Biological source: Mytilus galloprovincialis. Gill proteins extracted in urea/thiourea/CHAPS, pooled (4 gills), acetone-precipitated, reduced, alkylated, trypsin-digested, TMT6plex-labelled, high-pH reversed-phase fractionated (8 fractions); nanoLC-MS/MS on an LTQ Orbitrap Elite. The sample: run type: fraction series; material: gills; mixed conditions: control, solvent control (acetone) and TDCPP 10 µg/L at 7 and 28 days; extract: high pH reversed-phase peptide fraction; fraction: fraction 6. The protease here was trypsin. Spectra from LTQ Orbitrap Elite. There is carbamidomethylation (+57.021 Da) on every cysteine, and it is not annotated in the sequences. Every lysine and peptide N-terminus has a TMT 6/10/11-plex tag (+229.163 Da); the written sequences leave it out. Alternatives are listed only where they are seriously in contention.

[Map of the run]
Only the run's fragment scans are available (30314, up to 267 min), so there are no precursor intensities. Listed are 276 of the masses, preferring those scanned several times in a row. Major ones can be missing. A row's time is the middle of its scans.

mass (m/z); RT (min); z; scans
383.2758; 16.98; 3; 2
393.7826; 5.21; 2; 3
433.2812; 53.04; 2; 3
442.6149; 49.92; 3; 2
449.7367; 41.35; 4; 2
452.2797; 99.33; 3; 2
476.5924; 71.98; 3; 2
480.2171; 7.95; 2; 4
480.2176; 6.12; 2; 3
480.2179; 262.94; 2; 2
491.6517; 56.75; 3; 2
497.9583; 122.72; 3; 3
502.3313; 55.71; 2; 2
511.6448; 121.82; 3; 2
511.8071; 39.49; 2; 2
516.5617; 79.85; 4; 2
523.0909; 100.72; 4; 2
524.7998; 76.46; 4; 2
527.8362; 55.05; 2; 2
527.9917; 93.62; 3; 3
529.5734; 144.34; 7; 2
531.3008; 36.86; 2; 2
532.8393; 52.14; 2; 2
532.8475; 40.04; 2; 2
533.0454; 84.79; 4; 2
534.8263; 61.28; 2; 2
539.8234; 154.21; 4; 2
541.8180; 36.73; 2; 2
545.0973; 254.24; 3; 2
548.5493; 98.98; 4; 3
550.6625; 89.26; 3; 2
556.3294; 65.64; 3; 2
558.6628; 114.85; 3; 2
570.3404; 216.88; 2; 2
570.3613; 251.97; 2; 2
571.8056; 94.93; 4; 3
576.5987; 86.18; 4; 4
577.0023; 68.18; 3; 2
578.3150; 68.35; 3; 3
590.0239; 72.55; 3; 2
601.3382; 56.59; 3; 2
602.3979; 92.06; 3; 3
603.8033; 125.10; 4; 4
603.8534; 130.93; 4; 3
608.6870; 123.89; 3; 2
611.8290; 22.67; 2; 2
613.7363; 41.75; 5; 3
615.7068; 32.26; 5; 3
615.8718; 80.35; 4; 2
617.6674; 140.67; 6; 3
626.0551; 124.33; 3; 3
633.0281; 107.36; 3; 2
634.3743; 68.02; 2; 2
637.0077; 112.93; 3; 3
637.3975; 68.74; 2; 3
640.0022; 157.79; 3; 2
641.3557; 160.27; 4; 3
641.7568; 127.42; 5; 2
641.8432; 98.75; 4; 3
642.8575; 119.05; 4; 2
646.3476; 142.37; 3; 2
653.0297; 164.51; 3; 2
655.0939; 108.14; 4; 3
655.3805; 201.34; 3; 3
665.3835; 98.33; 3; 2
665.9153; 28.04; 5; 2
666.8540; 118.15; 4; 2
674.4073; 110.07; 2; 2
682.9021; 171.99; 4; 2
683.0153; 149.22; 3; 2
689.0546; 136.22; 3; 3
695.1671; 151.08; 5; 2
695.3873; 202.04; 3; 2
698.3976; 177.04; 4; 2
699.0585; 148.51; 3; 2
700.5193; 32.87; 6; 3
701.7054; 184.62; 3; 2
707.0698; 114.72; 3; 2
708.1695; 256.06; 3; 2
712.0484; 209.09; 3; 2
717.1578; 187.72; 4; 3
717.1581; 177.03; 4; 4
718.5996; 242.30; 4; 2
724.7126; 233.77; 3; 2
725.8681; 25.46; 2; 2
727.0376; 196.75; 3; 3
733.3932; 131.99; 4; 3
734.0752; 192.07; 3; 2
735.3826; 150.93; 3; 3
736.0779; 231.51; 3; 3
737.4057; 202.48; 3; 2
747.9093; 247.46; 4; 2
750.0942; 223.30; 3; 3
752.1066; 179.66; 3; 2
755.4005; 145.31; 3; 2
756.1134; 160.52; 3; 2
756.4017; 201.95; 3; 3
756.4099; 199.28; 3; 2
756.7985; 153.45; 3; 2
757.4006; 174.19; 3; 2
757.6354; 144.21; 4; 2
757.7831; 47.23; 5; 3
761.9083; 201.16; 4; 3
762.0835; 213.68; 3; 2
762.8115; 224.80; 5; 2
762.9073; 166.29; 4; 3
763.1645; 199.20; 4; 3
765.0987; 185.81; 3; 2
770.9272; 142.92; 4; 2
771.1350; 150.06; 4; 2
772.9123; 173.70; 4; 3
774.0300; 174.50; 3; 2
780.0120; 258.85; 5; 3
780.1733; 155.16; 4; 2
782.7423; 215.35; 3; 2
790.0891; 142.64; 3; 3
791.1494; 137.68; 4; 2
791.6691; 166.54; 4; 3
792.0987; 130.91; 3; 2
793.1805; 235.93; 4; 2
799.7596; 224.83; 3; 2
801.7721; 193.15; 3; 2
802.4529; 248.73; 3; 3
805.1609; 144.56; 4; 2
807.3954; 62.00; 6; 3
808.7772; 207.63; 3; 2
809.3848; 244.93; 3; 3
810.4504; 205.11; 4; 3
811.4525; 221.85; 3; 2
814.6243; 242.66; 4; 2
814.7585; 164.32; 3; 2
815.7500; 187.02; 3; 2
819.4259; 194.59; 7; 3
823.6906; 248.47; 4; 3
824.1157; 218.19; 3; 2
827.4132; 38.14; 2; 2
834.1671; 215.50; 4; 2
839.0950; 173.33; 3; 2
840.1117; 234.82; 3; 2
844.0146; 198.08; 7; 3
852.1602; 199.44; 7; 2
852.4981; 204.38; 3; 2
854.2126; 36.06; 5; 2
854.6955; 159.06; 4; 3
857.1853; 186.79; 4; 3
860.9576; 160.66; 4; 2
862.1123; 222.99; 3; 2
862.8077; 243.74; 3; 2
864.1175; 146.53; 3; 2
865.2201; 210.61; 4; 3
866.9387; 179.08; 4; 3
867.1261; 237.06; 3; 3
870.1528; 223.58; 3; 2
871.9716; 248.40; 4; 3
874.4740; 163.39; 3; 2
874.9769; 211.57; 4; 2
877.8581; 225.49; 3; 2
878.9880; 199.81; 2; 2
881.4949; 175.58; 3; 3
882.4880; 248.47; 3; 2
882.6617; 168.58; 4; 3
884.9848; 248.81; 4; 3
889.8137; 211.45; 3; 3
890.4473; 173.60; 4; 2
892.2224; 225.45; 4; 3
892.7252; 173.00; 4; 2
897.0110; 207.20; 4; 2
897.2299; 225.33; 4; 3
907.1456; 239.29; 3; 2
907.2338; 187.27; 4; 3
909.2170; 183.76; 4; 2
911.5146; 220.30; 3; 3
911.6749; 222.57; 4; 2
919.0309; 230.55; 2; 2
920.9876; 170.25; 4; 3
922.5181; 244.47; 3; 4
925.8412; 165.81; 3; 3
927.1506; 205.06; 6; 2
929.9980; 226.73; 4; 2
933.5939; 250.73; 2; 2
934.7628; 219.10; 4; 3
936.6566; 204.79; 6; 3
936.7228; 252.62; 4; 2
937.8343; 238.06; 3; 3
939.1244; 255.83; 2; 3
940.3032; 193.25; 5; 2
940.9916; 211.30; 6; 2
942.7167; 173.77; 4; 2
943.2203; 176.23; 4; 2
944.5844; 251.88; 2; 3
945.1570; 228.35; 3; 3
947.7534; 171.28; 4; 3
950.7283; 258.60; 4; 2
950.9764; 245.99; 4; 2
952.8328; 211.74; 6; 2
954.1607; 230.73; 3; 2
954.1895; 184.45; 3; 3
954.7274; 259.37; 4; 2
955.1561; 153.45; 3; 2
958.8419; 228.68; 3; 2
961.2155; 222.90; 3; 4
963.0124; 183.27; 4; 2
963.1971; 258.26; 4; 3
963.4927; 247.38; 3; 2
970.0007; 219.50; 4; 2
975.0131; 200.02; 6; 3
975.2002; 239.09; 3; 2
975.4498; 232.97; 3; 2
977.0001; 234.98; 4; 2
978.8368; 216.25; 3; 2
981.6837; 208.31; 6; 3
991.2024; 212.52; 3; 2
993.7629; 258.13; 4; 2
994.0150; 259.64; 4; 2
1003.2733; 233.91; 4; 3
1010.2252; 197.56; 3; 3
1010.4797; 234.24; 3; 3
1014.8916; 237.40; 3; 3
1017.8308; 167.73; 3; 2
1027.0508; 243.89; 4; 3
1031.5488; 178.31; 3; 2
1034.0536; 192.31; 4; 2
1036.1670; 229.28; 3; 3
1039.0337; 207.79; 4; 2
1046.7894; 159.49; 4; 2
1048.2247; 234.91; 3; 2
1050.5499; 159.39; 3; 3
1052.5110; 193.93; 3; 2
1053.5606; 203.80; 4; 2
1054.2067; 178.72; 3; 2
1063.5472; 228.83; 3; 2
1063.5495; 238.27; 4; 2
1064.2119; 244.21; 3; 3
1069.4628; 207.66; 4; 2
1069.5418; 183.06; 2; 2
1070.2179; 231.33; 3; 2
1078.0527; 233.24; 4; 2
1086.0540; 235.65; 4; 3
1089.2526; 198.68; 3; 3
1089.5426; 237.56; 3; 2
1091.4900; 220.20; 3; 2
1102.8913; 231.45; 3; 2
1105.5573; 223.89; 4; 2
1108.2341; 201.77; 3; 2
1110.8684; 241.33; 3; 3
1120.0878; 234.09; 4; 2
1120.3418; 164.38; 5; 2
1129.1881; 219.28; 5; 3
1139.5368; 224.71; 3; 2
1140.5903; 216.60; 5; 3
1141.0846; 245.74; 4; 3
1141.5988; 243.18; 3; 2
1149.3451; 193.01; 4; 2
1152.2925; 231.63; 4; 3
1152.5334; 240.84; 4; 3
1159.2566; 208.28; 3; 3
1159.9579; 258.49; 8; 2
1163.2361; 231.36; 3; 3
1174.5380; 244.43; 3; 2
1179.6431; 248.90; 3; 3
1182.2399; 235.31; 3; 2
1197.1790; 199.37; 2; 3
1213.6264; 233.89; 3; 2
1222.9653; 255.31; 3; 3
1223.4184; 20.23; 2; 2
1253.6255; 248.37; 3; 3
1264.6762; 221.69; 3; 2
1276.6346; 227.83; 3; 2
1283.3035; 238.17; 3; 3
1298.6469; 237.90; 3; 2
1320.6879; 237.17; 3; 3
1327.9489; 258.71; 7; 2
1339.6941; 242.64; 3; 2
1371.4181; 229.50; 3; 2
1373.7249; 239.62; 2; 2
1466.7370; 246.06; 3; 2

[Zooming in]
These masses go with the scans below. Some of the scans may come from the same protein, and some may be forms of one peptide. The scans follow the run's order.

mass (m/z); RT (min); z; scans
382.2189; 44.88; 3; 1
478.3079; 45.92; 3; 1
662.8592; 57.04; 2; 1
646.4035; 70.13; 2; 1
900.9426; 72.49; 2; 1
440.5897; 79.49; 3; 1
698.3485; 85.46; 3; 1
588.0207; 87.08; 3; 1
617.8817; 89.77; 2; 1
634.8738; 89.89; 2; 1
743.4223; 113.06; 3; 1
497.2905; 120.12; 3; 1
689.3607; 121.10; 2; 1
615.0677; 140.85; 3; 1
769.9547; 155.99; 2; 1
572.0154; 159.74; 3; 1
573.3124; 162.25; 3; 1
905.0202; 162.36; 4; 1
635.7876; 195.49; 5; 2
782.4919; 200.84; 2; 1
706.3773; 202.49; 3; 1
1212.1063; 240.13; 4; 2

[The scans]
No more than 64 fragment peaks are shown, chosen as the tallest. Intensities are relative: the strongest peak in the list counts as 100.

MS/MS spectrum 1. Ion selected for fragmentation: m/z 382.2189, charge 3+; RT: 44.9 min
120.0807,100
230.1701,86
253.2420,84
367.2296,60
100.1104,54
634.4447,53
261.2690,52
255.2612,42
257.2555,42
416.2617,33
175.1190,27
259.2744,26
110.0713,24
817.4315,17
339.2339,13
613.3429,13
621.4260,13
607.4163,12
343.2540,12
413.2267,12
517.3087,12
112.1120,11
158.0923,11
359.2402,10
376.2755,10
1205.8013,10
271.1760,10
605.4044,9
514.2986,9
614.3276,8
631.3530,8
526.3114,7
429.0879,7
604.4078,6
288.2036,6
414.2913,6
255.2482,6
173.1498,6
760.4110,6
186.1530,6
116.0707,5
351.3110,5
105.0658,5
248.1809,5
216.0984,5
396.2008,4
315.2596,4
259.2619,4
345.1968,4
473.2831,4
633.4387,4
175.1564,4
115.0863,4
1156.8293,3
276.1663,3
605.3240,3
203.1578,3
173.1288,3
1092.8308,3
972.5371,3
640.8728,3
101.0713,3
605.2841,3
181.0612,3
Top hit: HFNTGAIR
Posterior probability: 99%
Protein: BTB/POZ domain-containing protein 16 (MGAL_10B092094, A0A8B6BHP5)
Annotation: immonium H at 110.0713; immonium F at 120.0807; y(1)-NH3 at 158.0923; y(1) at 175.1190; whole tag at 230.1701; y(2)-NH3 at 271.1760; y(2) at 288.2036; a(1) at 339.2339; y(3) at 359.2402; b(1) at 367.2296; y(4) at 416.2617; b(2) at 514.2986; y(5) at 517.3087; y(6)-H2O at 613.3429; y(6)-NH3 at 614.3276; y(6) at 631.3530; y(7)-H2O at 760.4110

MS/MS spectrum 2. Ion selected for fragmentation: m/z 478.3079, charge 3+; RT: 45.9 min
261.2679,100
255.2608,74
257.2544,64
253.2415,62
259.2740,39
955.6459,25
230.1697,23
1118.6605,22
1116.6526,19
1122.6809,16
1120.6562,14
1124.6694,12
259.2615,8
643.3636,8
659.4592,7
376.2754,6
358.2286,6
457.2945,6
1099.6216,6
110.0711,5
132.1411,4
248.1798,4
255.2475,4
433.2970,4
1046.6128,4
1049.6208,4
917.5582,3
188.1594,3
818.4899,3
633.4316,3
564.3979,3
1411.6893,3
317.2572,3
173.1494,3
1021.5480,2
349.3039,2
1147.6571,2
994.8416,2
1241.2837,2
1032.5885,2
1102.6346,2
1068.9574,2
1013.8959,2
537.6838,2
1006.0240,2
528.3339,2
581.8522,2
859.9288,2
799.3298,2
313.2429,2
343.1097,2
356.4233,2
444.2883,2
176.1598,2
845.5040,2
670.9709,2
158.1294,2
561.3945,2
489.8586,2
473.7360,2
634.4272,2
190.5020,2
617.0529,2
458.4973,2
Top hit: QVADKGK
Posterior probability: 90%
Protein: Uncharacterized protein (MGAL_10B092394A, A0A8B6C749)
Annotation: whole tag at 230.1697; b(1) at 358.2286; y(1) at 376.2754; y(2) at 433.2970; y(4)-H2O^2+ at 444.2883; b(2) at 457.2945; b(3) at 528.3339; b(4) at 643.3636

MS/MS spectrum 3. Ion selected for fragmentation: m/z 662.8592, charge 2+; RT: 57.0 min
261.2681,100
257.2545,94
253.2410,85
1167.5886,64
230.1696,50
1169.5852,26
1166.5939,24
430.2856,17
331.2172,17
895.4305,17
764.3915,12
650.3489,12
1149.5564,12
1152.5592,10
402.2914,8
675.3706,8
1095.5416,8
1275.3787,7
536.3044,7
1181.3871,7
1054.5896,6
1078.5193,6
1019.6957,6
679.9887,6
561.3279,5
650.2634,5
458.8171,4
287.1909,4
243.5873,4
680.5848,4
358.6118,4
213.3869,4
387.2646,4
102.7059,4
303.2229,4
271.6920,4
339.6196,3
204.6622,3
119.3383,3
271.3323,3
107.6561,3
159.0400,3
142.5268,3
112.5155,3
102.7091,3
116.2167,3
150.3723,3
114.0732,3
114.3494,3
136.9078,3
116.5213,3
Top hit: TVMNNCK
Posterior probability: 99%
Protein: Metalloendopeptidase (MGAL_10B038792, A0A8B6CNH6)
Annotation: whole tag at 230.1696; a(1) at 303.2229; b(1) at 331.2172; a(2) at 402.2914; b(2) at 430.2856; y(2) at 536.3044; b(3) at 561.3279; y(3) at 650.3489; b(4) at 675.3706; y(4) at 764.3915; y(5) at 895.4305

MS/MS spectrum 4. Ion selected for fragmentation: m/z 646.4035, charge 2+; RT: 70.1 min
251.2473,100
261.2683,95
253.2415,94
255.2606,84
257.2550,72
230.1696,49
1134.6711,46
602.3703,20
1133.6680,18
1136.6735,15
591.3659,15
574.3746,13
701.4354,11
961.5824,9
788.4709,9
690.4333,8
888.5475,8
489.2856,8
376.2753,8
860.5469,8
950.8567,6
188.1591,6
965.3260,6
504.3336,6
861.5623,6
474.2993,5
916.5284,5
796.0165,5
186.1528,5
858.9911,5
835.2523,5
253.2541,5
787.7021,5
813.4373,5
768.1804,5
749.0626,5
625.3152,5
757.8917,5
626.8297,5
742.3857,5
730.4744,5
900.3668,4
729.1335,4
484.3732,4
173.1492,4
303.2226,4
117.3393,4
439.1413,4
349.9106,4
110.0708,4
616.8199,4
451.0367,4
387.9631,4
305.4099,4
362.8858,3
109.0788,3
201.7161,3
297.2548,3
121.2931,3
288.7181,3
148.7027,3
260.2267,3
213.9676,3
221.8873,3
Top hit: TTGIVSQK
Posterior probability: 90%
Protein: BTB/POZ domain-containing protein 16 (MGAL_10B092094, A0A8B6BHP5)
Annotation: whole tag at 230.1696; a(1) at 303.2226; y(1) at 376.2753; b(3) at 489.2856; y(2) at 504.3336; a(4) at 574.3746; y(3) at 591.3659; b(4) at 602.3703; y(4) at 690.4333; b(5) at 701.4354; b(6) at 788.4709; y(6) at 860.5469; b(7) at 916.5284; y(7) at 961.5824

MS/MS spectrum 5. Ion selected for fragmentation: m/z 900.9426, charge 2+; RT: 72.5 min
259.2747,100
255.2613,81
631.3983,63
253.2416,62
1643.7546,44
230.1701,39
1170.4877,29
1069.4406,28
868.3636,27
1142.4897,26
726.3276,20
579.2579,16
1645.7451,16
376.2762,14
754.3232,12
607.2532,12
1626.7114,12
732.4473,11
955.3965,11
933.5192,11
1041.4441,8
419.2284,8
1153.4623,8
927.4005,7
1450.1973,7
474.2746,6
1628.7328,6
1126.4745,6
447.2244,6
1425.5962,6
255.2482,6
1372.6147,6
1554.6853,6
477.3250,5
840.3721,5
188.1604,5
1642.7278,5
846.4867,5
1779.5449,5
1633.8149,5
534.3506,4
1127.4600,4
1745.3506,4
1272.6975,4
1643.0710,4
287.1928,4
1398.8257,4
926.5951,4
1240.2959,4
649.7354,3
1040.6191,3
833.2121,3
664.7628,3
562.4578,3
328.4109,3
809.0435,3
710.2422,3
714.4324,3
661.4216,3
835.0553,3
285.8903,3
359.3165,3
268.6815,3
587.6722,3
Top hit: GCCFNSNTPGTK
Posterior probability: 99%
Protein: P-type domain-containing protein (MGAL_10B024300, A0A8B6FSJ9)
Annotation: whole tag at 230.1701; b(1) at 287.1928; y(1) at 376.2762; a(2) at 419.2284; b(2) at 447.2244; y(2) at 477.3250; y(3) at 534.3506; a(3) at 579.2579; b(3) at 607.2532; y(4) at 631.3983; y(5)-H2O at 714.4324; a(4) at 726.3276; y(5) at 732.4473; b(4) at 754.3232; a(5) at 840.3721; y(6) at 846.4867; b(5) at 868.3636; a(6) at 927.4005; y(7) at 933.5192; b(6) at 955.3965; a(7) at 1041.4441; b(7) at 1069.4406; a(8) at 1142.4897; b(8)-NH3 at 1153.4623; b(8) at 1170.4877; b(11) at 1425.5962

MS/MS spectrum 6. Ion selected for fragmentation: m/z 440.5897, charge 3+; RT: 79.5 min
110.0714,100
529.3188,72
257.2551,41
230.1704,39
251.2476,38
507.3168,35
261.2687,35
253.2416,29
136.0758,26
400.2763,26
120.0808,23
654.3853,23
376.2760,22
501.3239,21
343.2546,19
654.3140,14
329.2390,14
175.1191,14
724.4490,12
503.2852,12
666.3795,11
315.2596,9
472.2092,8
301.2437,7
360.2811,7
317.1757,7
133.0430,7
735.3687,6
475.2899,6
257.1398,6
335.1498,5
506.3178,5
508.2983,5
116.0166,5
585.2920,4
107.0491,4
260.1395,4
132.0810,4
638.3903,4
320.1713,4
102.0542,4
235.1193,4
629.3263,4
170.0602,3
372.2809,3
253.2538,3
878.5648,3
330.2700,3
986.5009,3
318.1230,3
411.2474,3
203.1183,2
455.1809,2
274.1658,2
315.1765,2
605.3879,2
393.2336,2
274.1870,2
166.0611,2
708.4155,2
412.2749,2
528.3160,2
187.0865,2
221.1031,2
Top hit: VAEHFMK
Posterior probability: 99%
Protein: Metalloendopeptidase (MGAL_10B038792, A0A8B6CNH6)
Annotation: immonium E at 102.0542; immonium H at 110.0714; immonium F at 120.0808; whole tag at 230.1704; a(1) at 301.2437; b(1) at 329.2390; a(2) at 372.2809; y(1) at 376.2760; b(2) at 400.2763; a(3) at 501.3239; y(2) at 507.3168; b(3) at 529.3188; y(3) at 654.3853; b(4) at 666.3795

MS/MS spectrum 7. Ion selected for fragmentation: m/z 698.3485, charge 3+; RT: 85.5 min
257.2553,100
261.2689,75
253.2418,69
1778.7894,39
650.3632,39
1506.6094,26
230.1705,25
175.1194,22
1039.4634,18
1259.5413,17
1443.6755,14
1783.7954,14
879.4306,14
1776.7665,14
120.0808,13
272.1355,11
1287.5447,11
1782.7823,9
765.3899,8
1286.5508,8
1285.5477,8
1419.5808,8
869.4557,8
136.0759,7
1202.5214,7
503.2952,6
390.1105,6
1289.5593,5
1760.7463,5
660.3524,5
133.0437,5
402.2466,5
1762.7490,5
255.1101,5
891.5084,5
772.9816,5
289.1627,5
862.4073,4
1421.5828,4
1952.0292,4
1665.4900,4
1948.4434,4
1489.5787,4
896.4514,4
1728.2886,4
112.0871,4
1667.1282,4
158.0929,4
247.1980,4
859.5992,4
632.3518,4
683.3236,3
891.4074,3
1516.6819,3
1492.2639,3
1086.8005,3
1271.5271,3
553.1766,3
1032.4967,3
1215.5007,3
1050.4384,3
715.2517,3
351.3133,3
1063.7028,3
Top hit: KSCGYCNDFTINR
Posterior probability: 99%
Protein: Metalloendopeptidase (MGAL_10B038792, A0A8B6CNH6)
Annotation: immonium R-NH3 at 112.0871; immonium F at 120.0808; immonium C(cam) at 133.0437; immonium Y at 136.0759; y(1)-NH3 at 158.0929; y(1) at 175.1194; whole tag at 230.1705; y(2)-NH3 at 272.1355; y(2) at 289.1627; internal CND at 390.1105; y(3) at 402.2466; y(4) at 503.2952; y(5)-H2O at 632.3518; y(5) at 650.3632; y(6) at 765.3899; y(7)-NH3 at 862.4073; y(7) at 879.4306; b(4) at 891.5084; y(8) at 1039.4634; y(9) at 1202.5214; y(10) at 1259.5413; y(11) at 1419.5808; b(8) at 1443.6755; y(12)-NH3 at 1489.5787; y(12) at 1506.6094

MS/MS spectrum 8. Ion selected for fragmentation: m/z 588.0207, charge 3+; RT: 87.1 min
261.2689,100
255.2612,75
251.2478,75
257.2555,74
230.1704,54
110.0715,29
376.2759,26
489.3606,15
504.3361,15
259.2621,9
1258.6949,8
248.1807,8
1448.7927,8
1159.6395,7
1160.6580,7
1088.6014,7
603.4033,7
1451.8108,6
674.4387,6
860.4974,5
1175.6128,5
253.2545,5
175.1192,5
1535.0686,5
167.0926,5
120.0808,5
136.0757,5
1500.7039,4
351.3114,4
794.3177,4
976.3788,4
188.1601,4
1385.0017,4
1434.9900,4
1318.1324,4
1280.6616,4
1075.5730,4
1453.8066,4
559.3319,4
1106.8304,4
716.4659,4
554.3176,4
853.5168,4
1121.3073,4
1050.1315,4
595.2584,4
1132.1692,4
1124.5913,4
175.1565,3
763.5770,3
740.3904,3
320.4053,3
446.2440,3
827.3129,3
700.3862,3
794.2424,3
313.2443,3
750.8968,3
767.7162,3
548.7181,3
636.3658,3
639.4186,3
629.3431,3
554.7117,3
Top hit: KEWGEAVQK
Posterior probability: 90%
Protein: Fucokinase (MGAL_10B040793, A0A8B6H0N6)
Annotation: whole tag at 230.1704; y(1) at 376.2759; y(2) at 504.3361; y(3) at 603.4033; y(4) at 674.4387; b(2) at 716.4659; y(6) at 860.4974; b(5) at 1088.6014; b(6) at 1159.6395; y(8) at 1175.6128; b(7) at 1258.6949

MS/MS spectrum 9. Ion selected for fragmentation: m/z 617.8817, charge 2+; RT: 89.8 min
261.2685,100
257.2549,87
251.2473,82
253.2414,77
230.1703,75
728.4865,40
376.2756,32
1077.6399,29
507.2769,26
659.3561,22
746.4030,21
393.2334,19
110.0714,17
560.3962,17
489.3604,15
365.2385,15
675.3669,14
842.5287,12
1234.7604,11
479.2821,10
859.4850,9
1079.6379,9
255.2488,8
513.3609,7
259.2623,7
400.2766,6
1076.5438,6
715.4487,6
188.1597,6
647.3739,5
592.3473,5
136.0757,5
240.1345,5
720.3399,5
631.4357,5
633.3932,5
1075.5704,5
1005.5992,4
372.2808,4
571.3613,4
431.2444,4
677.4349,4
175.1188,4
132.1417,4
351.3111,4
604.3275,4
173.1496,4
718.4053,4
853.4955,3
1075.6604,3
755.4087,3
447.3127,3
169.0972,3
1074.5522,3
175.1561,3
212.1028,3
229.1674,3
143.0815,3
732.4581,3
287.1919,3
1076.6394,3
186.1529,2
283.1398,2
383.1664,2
Top hit: YNPAAIK
Posterior probability: 99%
Protein: Metalloendopeptidase (MGAL_10B038792, A0A8B6CNH6)
Annotation: immonium Y at 136.0757; whole tag at 230.1703; internal PAA at 240.1345; internal NPA at 283.1398; a(1) at 365.2385; y(1) at 376.2756; b(1) at 393.2334; a(2) at 479.2821; y(2) at 489.3604; b(2) at 507.2769; y(3) at 560.3962; b(3) at 604.3275; y(4) at 631.4357; a(4) at 647.3739; b(4) at 675.3669; a(5) at 718.4053; y(5) at 728.4865; b(5) at 746.4030; y(6) at 842.5287; b(6) at 859.4850; precursor at 1234.7604

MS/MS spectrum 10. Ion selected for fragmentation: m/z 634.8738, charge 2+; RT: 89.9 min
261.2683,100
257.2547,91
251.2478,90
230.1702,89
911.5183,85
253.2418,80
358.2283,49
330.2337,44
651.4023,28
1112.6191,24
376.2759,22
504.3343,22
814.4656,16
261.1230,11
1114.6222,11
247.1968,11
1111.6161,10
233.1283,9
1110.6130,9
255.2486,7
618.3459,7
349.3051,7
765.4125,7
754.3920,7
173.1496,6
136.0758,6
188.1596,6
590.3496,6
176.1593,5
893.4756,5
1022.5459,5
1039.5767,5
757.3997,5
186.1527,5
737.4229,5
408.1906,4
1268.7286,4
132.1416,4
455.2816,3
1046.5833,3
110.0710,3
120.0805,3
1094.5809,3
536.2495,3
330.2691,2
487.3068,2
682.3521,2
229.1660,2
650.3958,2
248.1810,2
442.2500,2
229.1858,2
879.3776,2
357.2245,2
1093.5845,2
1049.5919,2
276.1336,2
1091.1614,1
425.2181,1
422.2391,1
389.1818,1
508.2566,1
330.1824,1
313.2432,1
Top hit: no confident match

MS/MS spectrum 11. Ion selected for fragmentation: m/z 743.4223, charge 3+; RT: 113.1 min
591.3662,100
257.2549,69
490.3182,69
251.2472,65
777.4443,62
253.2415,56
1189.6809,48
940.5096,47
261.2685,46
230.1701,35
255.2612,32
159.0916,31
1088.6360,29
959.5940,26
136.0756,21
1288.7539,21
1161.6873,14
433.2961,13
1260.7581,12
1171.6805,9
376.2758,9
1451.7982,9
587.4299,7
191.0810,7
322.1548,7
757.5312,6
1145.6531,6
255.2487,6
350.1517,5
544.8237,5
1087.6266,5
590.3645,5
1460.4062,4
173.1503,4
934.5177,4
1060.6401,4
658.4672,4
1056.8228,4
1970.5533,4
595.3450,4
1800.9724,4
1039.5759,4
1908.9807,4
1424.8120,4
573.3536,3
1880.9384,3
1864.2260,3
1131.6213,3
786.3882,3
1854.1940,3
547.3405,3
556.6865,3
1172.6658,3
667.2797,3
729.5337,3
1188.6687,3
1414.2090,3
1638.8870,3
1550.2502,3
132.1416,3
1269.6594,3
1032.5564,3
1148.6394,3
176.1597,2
Top hit: KAVSDETVYWTGGK
Posterior probability: 99%
Protein: Metalloendopeptidase (MGAL_10B038792, A0A8B6CNH6)
Annotation: immonium Y at 136.0756; immonium W at 159.0916; whole tag at 230.1701; internal YW-CO at 322.1548; internal YW at 350.1517; y(1) at 376.2758; y(2) at 433.2961; y(3) at 490.3182; b(6)^2+ at 544.8237; y(4)-H2O at 573.3536; b(1) at 587.4299; y(4) at 591.3662; b(7)^2+ at 595.3450; b(2) at 658.4672; a(3) at 729.5337; b(3) at 757.5312; y(5) at 777.4443; y(6) at 940.5096; b(5) at 959.5940; y(7) at 1039.5759; a(6) at 1060.6401; b(6) at 1088.6360; a(7) at 1161.6873; b(7)-H2O at 1171.6805; b(7)-NH3 at 1172.6658; b(7) at 1189.6809; a(8) at 1260.7581; y(9) at 1269.6594; b(8) at 1288.7539

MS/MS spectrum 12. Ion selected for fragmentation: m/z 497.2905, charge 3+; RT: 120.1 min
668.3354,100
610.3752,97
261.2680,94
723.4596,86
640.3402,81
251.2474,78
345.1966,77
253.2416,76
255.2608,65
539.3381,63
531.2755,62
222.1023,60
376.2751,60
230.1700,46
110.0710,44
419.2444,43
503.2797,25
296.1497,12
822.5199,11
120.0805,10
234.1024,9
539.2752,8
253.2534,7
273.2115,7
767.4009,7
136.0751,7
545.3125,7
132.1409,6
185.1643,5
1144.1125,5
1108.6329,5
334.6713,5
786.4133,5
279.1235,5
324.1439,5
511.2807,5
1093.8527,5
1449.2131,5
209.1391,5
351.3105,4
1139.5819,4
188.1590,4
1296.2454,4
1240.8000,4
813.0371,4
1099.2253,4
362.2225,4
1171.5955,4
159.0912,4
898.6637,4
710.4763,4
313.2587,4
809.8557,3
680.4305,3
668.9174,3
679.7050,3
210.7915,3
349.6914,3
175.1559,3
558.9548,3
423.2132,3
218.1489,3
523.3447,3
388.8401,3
Top hit: DWHVLAYK
Posterior probability: 99%
Protein: Uncharacterized protein (MGAL_10B029697, A0A8B6GZK4)
Annotation: immonium H at 110.0710; immonium Y at 136.0751; immonium W at 159.0912; whole tag at 230.1700; internal WH-CO at 296.1497; internal WH at 324.1439; b(3)^2+ at 334.6713; b(1) at 345.1966; y(1) at 376.2751; internal WHV at 423.2132; a(2) at 503.2797; b(2) at 531.2755; y(2) at 539.3381; y(3) at 610.3752; a(3) at 640.3402; b(3) at 668.3354; y(4) at 723.4596; b(4) at 767.4009; y(5) at 822.5199

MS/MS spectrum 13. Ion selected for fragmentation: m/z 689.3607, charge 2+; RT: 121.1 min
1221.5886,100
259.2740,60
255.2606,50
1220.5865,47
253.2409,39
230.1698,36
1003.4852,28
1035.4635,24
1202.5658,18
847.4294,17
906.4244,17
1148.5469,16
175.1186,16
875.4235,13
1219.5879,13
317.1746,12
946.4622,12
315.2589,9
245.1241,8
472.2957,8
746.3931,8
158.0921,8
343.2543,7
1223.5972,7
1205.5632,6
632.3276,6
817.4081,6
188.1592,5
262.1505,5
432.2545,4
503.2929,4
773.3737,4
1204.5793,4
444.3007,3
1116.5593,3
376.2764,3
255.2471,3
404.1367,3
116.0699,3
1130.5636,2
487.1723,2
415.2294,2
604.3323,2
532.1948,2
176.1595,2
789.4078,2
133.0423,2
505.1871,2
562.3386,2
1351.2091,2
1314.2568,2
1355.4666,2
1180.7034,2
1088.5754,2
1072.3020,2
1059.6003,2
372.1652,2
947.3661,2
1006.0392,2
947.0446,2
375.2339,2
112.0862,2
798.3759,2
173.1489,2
Top hit: LECGWAGISR
Posterior probability: 99%
Protein: P-type domain-containing protein (MGAL_10B024300, A0A8B6FSJ9)
Annotation: immonium R-NH3 at 112.0862; immonium C(cam) at 133.0423; y(1)-NH3 at 158.0921; y(1) at 175.1186; whole tag at 230.1698; y(2)-NH3 at 245.1241; y(2) at 262.1505; a(1) at 315.2589; b(1) at 343.2543; internal GWAG at 372.1652; y(3) at 375.2339; internal CGW at 404.1367; y(4)-NH3 at 415.2294; y(4) at 432.2545; a(2) at 444.3007; b(2) at 472.2957; y(5) at 503.2929; a(3) at 604.3323; b(3) at 632.3276; y(7) at 746.3931; a(5) at 847.4294; b(5) at 875.4235; y(8) at 906.4244; b(6) at 946.4622; b(7) at 1003.4852; y(9) at 1035.4635; a(8) at 1088.5754; b(8) at 1116.5593

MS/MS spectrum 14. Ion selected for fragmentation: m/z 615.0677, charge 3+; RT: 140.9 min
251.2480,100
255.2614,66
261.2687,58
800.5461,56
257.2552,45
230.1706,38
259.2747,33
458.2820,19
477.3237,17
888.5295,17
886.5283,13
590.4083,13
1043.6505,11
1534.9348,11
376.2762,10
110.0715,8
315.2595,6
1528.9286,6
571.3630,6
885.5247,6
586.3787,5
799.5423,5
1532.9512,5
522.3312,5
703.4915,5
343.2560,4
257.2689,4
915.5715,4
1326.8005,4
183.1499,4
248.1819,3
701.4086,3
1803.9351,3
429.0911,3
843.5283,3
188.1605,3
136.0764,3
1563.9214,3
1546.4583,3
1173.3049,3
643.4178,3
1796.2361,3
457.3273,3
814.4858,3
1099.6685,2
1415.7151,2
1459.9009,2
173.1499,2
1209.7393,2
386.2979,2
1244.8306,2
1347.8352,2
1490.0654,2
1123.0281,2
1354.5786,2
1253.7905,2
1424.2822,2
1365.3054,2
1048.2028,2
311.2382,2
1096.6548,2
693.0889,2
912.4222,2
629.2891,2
Top hit: LDIKDPLITK
Posterior probability: 99%
Protein: BTB/POZ domain-containing protein 16 (MGAL_10B092094, A0A8B6BHP5)
Annotation: whole tag at 230.1706; a(1) at 315.2595; b(1) at 343.2560; y(1) at 376.2762; b(2) at 458.2820; y(2) at 477.3237; b(5)^2+ at 522.3312; b(3) at 571.3630; internal DIK at 586.3787; y(3) at 590.4083; internal DIKD at 701.4086; y(4) at 703.4915; y(5) at 800.5461; y(6) at 915.5715; b(5) at 1043.6505; b(7) at 1253.7905

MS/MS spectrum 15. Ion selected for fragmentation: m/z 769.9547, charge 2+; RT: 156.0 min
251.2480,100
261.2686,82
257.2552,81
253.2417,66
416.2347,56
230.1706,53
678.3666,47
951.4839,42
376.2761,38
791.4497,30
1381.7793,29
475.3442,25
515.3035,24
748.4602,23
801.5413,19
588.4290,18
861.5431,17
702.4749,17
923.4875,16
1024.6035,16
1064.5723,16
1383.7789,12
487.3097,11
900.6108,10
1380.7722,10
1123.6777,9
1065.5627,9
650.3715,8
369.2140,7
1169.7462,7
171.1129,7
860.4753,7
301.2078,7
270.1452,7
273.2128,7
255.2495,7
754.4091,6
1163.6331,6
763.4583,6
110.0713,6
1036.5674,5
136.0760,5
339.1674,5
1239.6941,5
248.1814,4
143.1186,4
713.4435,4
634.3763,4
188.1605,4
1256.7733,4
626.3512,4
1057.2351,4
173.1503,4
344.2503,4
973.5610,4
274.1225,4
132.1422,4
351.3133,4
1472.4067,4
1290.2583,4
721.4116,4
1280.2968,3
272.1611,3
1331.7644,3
Top hit: ADVYLCLVK
Posterior probability: 99%
Protein: Eukaryotic translation initiation factor 3 subunit M (MGAL_10B009980, A0A8B6FAS4)
Annotation: immonium Y at 136.0760; whole tag at 230.1706; a(1) at 273.2128; b(1) at 301.2078; y(1) at 376.2761; b(2) at 416.2347; y(2) at 475.3442; a(3) at 487.3097; b(3) at 515.3035; y(3) at 588.4290; a(4) at 650.3715; b(4) at 678.3666; y(4) at 748.4602; a(5) at 763.4583; b(5) at 791.4497; y(5) at 861.5431; a(6) at 923.4875; b(6) at 951.4839; y(6) at 1024.6035; a(7) at 1036.5674; b(7) at 1064.5723; y(7) at 1123.6777; b(8) at 1163.6331

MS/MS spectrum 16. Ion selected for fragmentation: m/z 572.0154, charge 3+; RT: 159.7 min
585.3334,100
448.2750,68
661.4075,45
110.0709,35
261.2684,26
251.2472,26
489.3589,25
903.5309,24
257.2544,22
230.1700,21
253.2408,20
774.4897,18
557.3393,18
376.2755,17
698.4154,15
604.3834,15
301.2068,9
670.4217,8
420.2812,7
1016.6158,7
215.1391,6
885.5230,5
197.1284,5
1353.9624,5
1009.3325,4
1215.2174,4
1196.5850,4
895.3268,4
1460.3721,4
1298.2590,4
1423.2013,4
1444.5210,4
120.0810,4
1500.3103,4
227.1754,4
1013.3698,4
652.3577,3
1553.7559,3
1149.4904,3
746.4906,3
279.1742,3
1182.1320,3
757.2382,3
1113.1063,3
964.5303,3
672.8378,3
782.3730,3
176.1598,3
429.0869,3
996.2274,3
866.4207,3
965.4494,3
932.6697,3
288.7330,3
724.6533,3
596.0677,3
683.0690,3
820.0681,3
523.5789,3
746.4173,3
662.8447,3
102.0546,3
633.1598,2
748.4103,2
Top hit: AFHLLEIGDLK
Posterior probability: 99%
Protein: Fucokinase (MGAL_10B040793, A0A8B6H0N6)
Annotation: immonium E at 102.0546; immonium H at 110.0709; immonium F at 120.0810; internal LL at 227.1754; whole tag at 230.1700; b(1) at 301.2068; y(1) at 376.2755; a(2) at 420.2812; b(2) at 448.2750; y(2) at 489.3589; a(3) at 557.3393; b(3) at 585.3334; y(3) at 604.3834; y(4) at 661.4075; a(4) at 670.4217; b(4) at 698.4154; y(5) at 774.4897; y(6)-H2O at 885.5230; y(6) at 903.5309; y(7) at 1016.6158

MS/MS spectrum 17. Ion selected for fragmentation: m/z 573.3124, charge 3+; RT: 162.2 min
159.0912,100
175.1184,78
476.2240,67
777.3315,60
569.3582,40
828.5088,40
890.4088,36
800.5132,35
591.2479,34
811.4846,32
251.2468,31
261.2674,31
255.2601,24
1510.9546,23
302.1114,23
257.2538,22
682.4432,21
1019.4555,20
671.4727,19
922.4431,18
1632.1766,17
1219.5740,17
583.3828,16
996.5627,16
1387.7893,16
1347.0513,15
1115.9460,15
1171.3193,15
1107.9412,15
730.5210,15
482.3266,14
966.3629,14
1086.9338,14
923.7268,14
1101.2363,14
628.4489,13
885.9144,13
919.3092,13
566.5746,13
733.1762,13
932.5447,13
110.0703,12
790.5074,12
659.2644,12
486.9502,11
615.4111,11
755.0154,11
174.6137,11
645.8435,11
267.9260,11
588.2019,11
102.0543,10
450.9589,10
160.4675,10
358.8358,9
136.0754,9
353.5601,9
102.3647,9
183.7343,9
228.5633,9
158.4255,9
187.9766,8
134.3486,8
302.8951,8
Top hit: RLSIEIWDWDR
Posterior probability: 99%
Protein: protein kinase C (MGAL_10B018178, A0A8B6EHI5)
Annotation: immonium E at 102.0543; immonium W at 159.0912; y(1) at 175.1184; internal WD at 302.1114; y(3) at 476.2240; b(2)-NH3 at 482.3266; b(3)-NH3 at 569.3582; y(4) at 591.2479; b(4)-NH3 at 682.4432; y(5) at 777.3315; a(5) at 800.5132; b(5)-NH3 at 811.4846; b(5) at 828.5088; y(6) at 890.4088; y(7) at 1019.4555; y(9) at 1219.5740

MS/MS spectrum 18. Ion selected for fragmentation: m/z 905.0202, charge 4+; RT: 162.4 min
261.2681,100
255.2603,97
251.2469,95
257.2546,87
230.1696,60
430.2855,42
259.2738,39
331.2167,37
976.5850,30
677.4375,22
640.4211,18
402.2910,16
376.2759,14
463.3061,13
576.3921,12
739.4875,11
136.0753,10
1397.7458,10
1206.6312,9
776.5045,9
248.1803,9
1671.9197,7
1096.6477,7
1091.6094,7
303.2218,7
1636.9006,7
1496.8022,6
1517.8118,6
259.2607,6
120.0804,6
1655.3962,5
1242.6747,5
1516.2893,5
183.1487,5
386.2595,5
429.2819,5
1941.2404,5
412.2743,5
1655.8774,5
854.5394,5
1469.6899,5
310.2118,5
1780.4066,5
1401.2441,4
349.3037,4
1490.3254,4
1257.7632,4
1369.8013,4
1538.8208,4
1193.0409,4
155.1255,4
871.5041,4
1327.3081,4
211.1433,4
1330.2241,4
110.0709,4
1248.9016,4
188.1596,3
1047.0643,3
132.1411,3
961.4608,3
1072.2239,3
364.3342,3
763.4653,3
Top hit: TVPLVNTVKDWDVQKDDAEVTLSK
Posterior probability: 99%
Protein: Reverse transcriptase domain-containing protein (MGAL_10B089913, A0A8B6BZ12)
Annotation: whole tag at 230.1696; a(1) at 303.2218; internal VPL at 310.2118; b(1) at 331.2167; y(1) at 376.2759; a(2) at 402.2910; b(2)-H2O at 412.2743; b(2) at 430.2855; y(2) at 463.3061; y(3) at 576.3921; b(4) at 640.4211; y(4) at 677.4375; b(5) at 739.4875; b(10)^2+ at 763.4653; y(5) at 776.5045; y(7) at 976.5850; y(8) at 1091.6094; y(9) at 1206.6312

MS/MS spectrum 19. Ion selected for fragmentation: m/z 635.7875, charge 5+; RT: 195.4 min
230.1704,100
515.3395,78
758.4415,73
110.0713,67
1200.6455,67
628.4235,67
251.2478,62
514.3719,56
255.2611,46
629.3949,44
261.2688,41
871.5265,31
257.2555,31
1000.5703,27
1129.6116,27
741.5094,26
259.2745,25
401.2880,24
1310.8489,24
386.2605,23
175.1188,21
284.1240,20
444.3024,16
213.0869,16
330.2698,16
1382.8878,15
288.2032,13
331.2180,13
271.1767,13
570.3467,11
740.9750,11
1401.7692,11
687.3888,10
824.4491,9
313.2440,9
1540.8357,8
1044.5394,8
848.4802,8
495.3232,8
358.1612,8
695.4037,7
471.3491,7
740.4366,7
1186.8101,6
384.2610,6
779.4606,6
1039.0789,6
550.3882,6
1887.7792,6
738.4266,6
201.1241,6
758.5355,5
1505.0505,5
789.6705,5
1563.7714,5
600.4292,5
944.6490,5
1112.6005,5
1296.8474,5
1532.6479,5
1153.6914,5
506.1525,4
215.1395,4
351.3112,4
Top hit: TLAIIKPDAVHKAEEIEDIILR
Posterior probability: 99%
Protein: Nucleoside diphosphate kinase homolog 5 (MGAL_10B026190, A0A8B6DBB7)
Annotation: immonium H at 110.0713; y(1) at 175.1188; internal PD at 213.0869; whole tag at 230.1704; y(2)-NH3 at 271.1767; internal PDA at 284.1240; y(2) at 288.2032; b(1) at 331.2180; internal IED at 358.1612; y(3)-NH3 at 384.2610; y(3) at 401.2880; b(2) at 444.3024; internal IK at 471.3491; internal HK at 495.3232; y(4) at 514.3719; b(3) at 515.3395; internal KPD at 570.3467; a(4) at 600.4292; b(4) at 628.4235; y(5) at 629.3949; internal KAEE at 687.3888; internal HKAE at 695.4037; y(6)-H2O at 740.4366; b(10)^2+ at 740.9750; b(5) at 741.5094; y(6) at 758.4415; y(11)^2+ at 779.4606; y(7) at 871.5265; y(8) at 1000.5703; y(16)^2+ at 1039.0789; y(9) at 1129.6116; y(10) at 1200.6455; b(8) at 1310.8489

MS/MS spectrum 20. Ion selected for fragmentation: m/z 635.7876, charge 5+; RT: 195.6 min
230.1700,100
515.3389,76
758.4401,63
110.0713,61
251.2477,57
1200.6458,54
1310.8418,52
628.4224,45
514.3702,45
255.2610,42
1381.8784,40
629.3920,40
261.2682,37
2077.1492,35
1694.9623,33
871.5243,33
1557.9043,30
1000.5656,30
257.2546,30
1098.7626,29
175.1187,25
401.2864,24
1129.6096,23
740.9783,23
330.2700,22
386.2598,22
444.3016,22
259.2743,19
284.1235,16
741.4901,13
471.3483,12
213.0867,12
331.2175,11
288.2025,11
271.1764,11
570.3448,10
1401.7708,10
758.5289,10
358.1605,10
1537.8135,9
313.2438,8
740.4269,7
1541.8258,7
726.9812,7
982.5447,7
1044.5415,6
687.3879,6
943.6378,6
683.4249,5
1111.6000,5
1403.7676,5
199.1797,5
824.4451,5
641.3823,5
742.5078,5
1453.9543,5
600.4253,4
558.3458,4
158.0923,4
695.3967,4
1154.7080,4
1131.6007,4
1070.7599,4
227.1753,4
The same precursor as scan 19 and at about the same time. Recurring here: scan 19's y(3), y(4), y(5), y(6), y(7), y(8), y(9) and y(10).
Top hit: TLAIIKPDAVHKAEEIEDIILR
Posterior probability: 99%
Protein: Nucleoside diphosphate kinase homolog 5 (MGAL_10B026190, A0A8B6DBB7)
Annotation: immonium H at 110.0713; y(1)-NH3 at 158.0923; y(1) at 175.1187; internal II-CO at 199.1797; internal PD at 213.0867; internal II at 227.1753; whole tag at 230.1700; y(2)-NH3 at 271.1764; internal PDA at 284.1235; y(2) at 288.2025; b(1) at 331.2175; internal IED at 358.1605; y(3) at 401.2864; b(2) at 444.3016; internal IK at 471.3483; y(4) at 514.3702; b(3) at 515.3389; internal KAE at 558.3458; internal KPD at 570.3448; a(4) at 600.4253; b(4) at 628.4224; y(5) at 629.3920; internal KPDA at 641.3823; internal IKPD at 683.4249; internal KAEE at 687.3879; y(6)-H2O at 740.4269; b(10)^2+ at 740.9783; y(6) at 758.4401; y(7) at 871.5243; y(8) at 1000.5656; b(6) at 1098.7626; y(9)-H2O at 1111.6000; y(9) at 1129.6096; y(10) at 1200.6458; b(8) at 1310.8418; b(9) at 1381.8784; y(11) at 1557.9043; y(12) at 1694.9623; y(16) at 2077.1492

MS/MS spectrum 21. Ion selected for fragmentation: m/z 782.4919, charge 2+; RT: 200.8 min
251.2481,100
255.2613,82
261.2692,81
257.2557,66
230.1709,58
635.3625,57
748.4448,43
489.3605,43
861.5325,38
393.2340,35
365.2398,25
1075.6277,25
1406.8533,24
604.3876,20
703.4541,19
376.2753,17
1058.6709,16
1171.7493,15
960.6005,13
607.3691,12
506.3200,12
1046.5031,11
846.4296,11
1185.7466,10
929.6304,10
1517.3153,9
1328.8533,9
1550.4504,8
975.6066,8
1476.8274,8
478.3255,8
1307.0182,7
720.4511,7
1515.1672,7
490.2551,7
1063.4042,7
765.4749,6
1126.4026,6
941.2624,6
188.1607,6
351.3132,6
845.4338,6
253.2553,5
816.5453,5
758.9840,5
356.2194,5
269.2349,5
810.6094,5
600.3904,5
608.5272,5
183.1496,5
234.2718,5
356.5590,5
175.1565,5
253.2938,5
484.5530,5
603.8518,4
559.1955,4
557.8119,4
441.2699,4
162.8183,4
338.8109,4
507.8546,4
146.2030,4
Top hit: YIELLVDLK
Posterior probability: 99%
Protein: Reverse transcriptase domain-containing protein (MGAL_10B089913, A0A8B6BZ12)
Annotation: whole tag at 230.1709; internal IEL at 356.2194; a(1) at 365.2398; y(1) at 376.2753; b(1) at 393.2340; internal LLVD at 441.2699; a(2) at 478.3255; y(2) at 489.3605; b(2) at 506.3200; y(3) at 604.3876; a(3) at 607.3691; b(3) at 635.3625; y(4) at 703.4541; a(4) at 720.4511; b(4) at 748.4448; y(5) at 816.5453; b(5) at 861.5325; y(6) at 929.6304; b(6) at 960.6005; y(7) at 1058.6709; b(7) at 1075.6277; y(8) at 1171.7493

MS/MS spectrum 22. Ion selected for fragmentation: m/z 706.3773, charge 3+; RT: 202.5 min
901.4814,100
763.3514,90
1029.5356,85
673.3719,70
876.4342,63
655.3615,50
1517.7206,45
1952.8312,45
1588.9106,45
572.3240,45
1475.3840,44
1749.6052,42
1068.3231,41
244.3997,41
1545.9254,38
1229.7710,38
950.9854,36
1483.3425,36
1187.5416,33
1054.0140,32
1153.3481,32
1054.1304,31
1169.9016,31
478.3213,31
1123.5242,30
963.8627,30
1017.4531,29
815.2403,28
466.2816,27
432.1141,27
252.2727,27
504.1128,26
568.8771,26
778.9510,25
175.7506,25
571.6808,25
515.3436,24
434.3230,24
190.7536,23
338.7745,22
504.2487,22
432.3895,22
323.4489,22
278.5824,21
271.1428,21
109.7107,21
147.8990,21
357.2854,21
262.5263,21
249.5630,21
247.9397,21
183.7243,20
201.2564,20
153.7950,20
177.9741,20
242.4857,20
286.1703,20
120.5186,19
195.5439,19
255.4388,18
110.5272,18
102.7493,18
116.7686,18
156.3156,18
Top hit: NDLTIDQVILGAMGGTNR
Posterior probability: 90%
Protein: Metalloendopeptidase (MGAL_10B038792, A0A8B6CNH6)
Annotation: y(5) at 504.2487; b(3) at 572.3240; b(4)-H2O at 655.3615; b(4) at 673.3719; y(8) at 763.3514; y(9) at 876.4342; b(6) at 901.4814; b(7) at 1029.5356

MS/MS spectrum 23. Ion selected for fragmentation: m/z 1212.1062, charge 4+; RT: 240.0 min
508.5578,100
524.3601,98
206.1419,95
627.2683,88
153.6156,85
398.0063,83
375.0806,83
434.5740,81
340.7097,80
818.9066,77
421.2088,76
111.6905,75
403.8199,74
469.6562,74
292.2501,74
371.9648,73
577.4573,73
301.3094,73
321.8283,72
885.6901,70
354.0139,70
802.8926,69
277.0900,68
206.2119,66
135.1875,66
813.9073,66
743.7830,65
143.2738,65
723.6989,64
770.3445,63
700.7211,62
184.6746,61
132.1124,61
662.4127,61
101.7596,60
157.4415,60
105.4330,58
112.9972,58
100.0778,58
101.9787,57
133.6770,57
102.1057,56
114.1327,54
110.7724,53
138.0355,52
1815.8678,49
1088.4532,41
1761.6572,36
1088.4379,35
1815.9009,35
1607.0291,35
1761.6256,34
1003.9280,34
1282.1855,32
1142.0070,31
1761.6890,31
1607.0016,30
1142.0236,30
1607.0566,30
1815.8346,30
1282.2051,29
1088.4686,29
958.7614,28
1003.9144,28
Top hit: not identified

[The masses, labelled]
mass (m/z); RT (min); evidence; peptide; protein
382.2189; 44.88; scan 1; HFNTGAIR; BTB/POZ domain-containing protein 16 (A0A8B6BHP5)
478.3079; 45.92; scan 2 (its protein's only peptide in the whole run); QVADKGK; Uncharacterized protein (A0A8B6C749) (rests on one peptide)
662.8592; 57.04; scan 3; TVMNNCK; Metalloendopeptidase (A0A8B6CNH6)
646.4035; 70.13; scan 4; TTGIVSQK; BTB/POZ domain-containing protein 16 (A0A8B6BHP5)
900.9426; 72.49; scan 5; GCCFNSNTPGTK; P-type domain-containing protein (A0A8B6FSJ9)
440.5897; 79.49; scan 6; VAEHFMK; Metalloendopeptidase (A0A8B6CNH6)
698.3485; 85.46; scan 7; KSCGYCNDFTINR; Metalloendopeptidase (A0A8B6CNH6)
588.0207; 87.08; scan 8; KEWGEAVQK; Fucokinase (A0A8B6H0N6)
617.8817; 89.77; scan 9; YNPAAIK; Metalloendopeptidase (A0A8B6CNH6)
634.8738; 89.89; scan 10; unknown; -
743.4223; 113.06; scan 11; KAVSDETVYWTGGK; Metalloendopeptidase (A0A8B6CNH6)
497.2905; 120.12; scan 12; DWHVLAYK; Uncharacterized protein (A0A8B6GZK4)
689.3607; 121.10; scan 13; LECGWAGISR; P-type domain-containing protein (A0A8B6FSJ9)
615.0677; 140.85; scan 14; LDIKDPLITK; BTB/POZ domain-containing protein 16 (A0A8B6BHP5)
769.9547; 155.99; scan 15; ADVYLCLVK; Eukaryotic translation initiation factor 3 subunit M (A0A8B6FAS4)
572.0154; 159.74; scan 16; AFHLLEIGDLK; Fucokinase (A0A8B6H0N6)
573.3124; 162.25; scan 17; RLSIEIWDWDR; protein kinase C (A0A8B6EHI5)
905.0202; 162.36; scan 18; TVPLVNTVKDWDVQKDDAEVTLSK; Reverse transcriptase domain-containing protein (A0A8B6BZ12)
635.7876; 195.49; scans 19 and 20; TLAIIKPDAVHKAEEIEDIILR; Nucleoside diphosphate kinase homolog 5 (A0A8B6DBB7)
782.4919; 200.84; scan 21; YIELLVDLK; Reverse transcriptase domain-containing protein (A0A8B6BZ12)
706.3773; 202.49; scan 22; NDLTIDQVILGAMGGTNR; Metalloendopeptidase (A0A8B6CNH6)
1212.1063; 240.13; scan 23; unknown; -

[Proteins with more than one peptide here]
- Scans 1, 4 and 14: 3 peptides of BTB/POZ domain-containing protein 16 (MGAL_10B092094, A0A8B6BHP5). These scans cover residues 311-320, 621-628 and 710-717 of its 750 residues.
- Scans 3, 6, 7, 9, 11 and 22: 6 peptides of Metalloendopeptidase (MGAL_10B038792, A0A8B6CNH6). These scans cover residues 50-67, 106-119, 238-244, 419-425, 430-442 and 582-588 of its 665 residues.
- Scans 5 and 13: 2 peptides of P-type domain-containing protein (MGAL_10B024300, A0A8B6FSJ9). These scans cover residues 75-84 and 91-102 of its 108 residues.
- Scans 8 and 16: 2 peptides of Fucokinase (MGAL_10B040793, A0A8B6H0N6). These scans cover residues 17-25 and 652-662 of its 1087 residues.
- Scans 18 and 21: 2 peptides of Reverse transcriptase domain-containing protein (MGAL_10B089913, A0A8B6BZ12). These scans cover residues 380-403 and 546-554 of its 560 residues.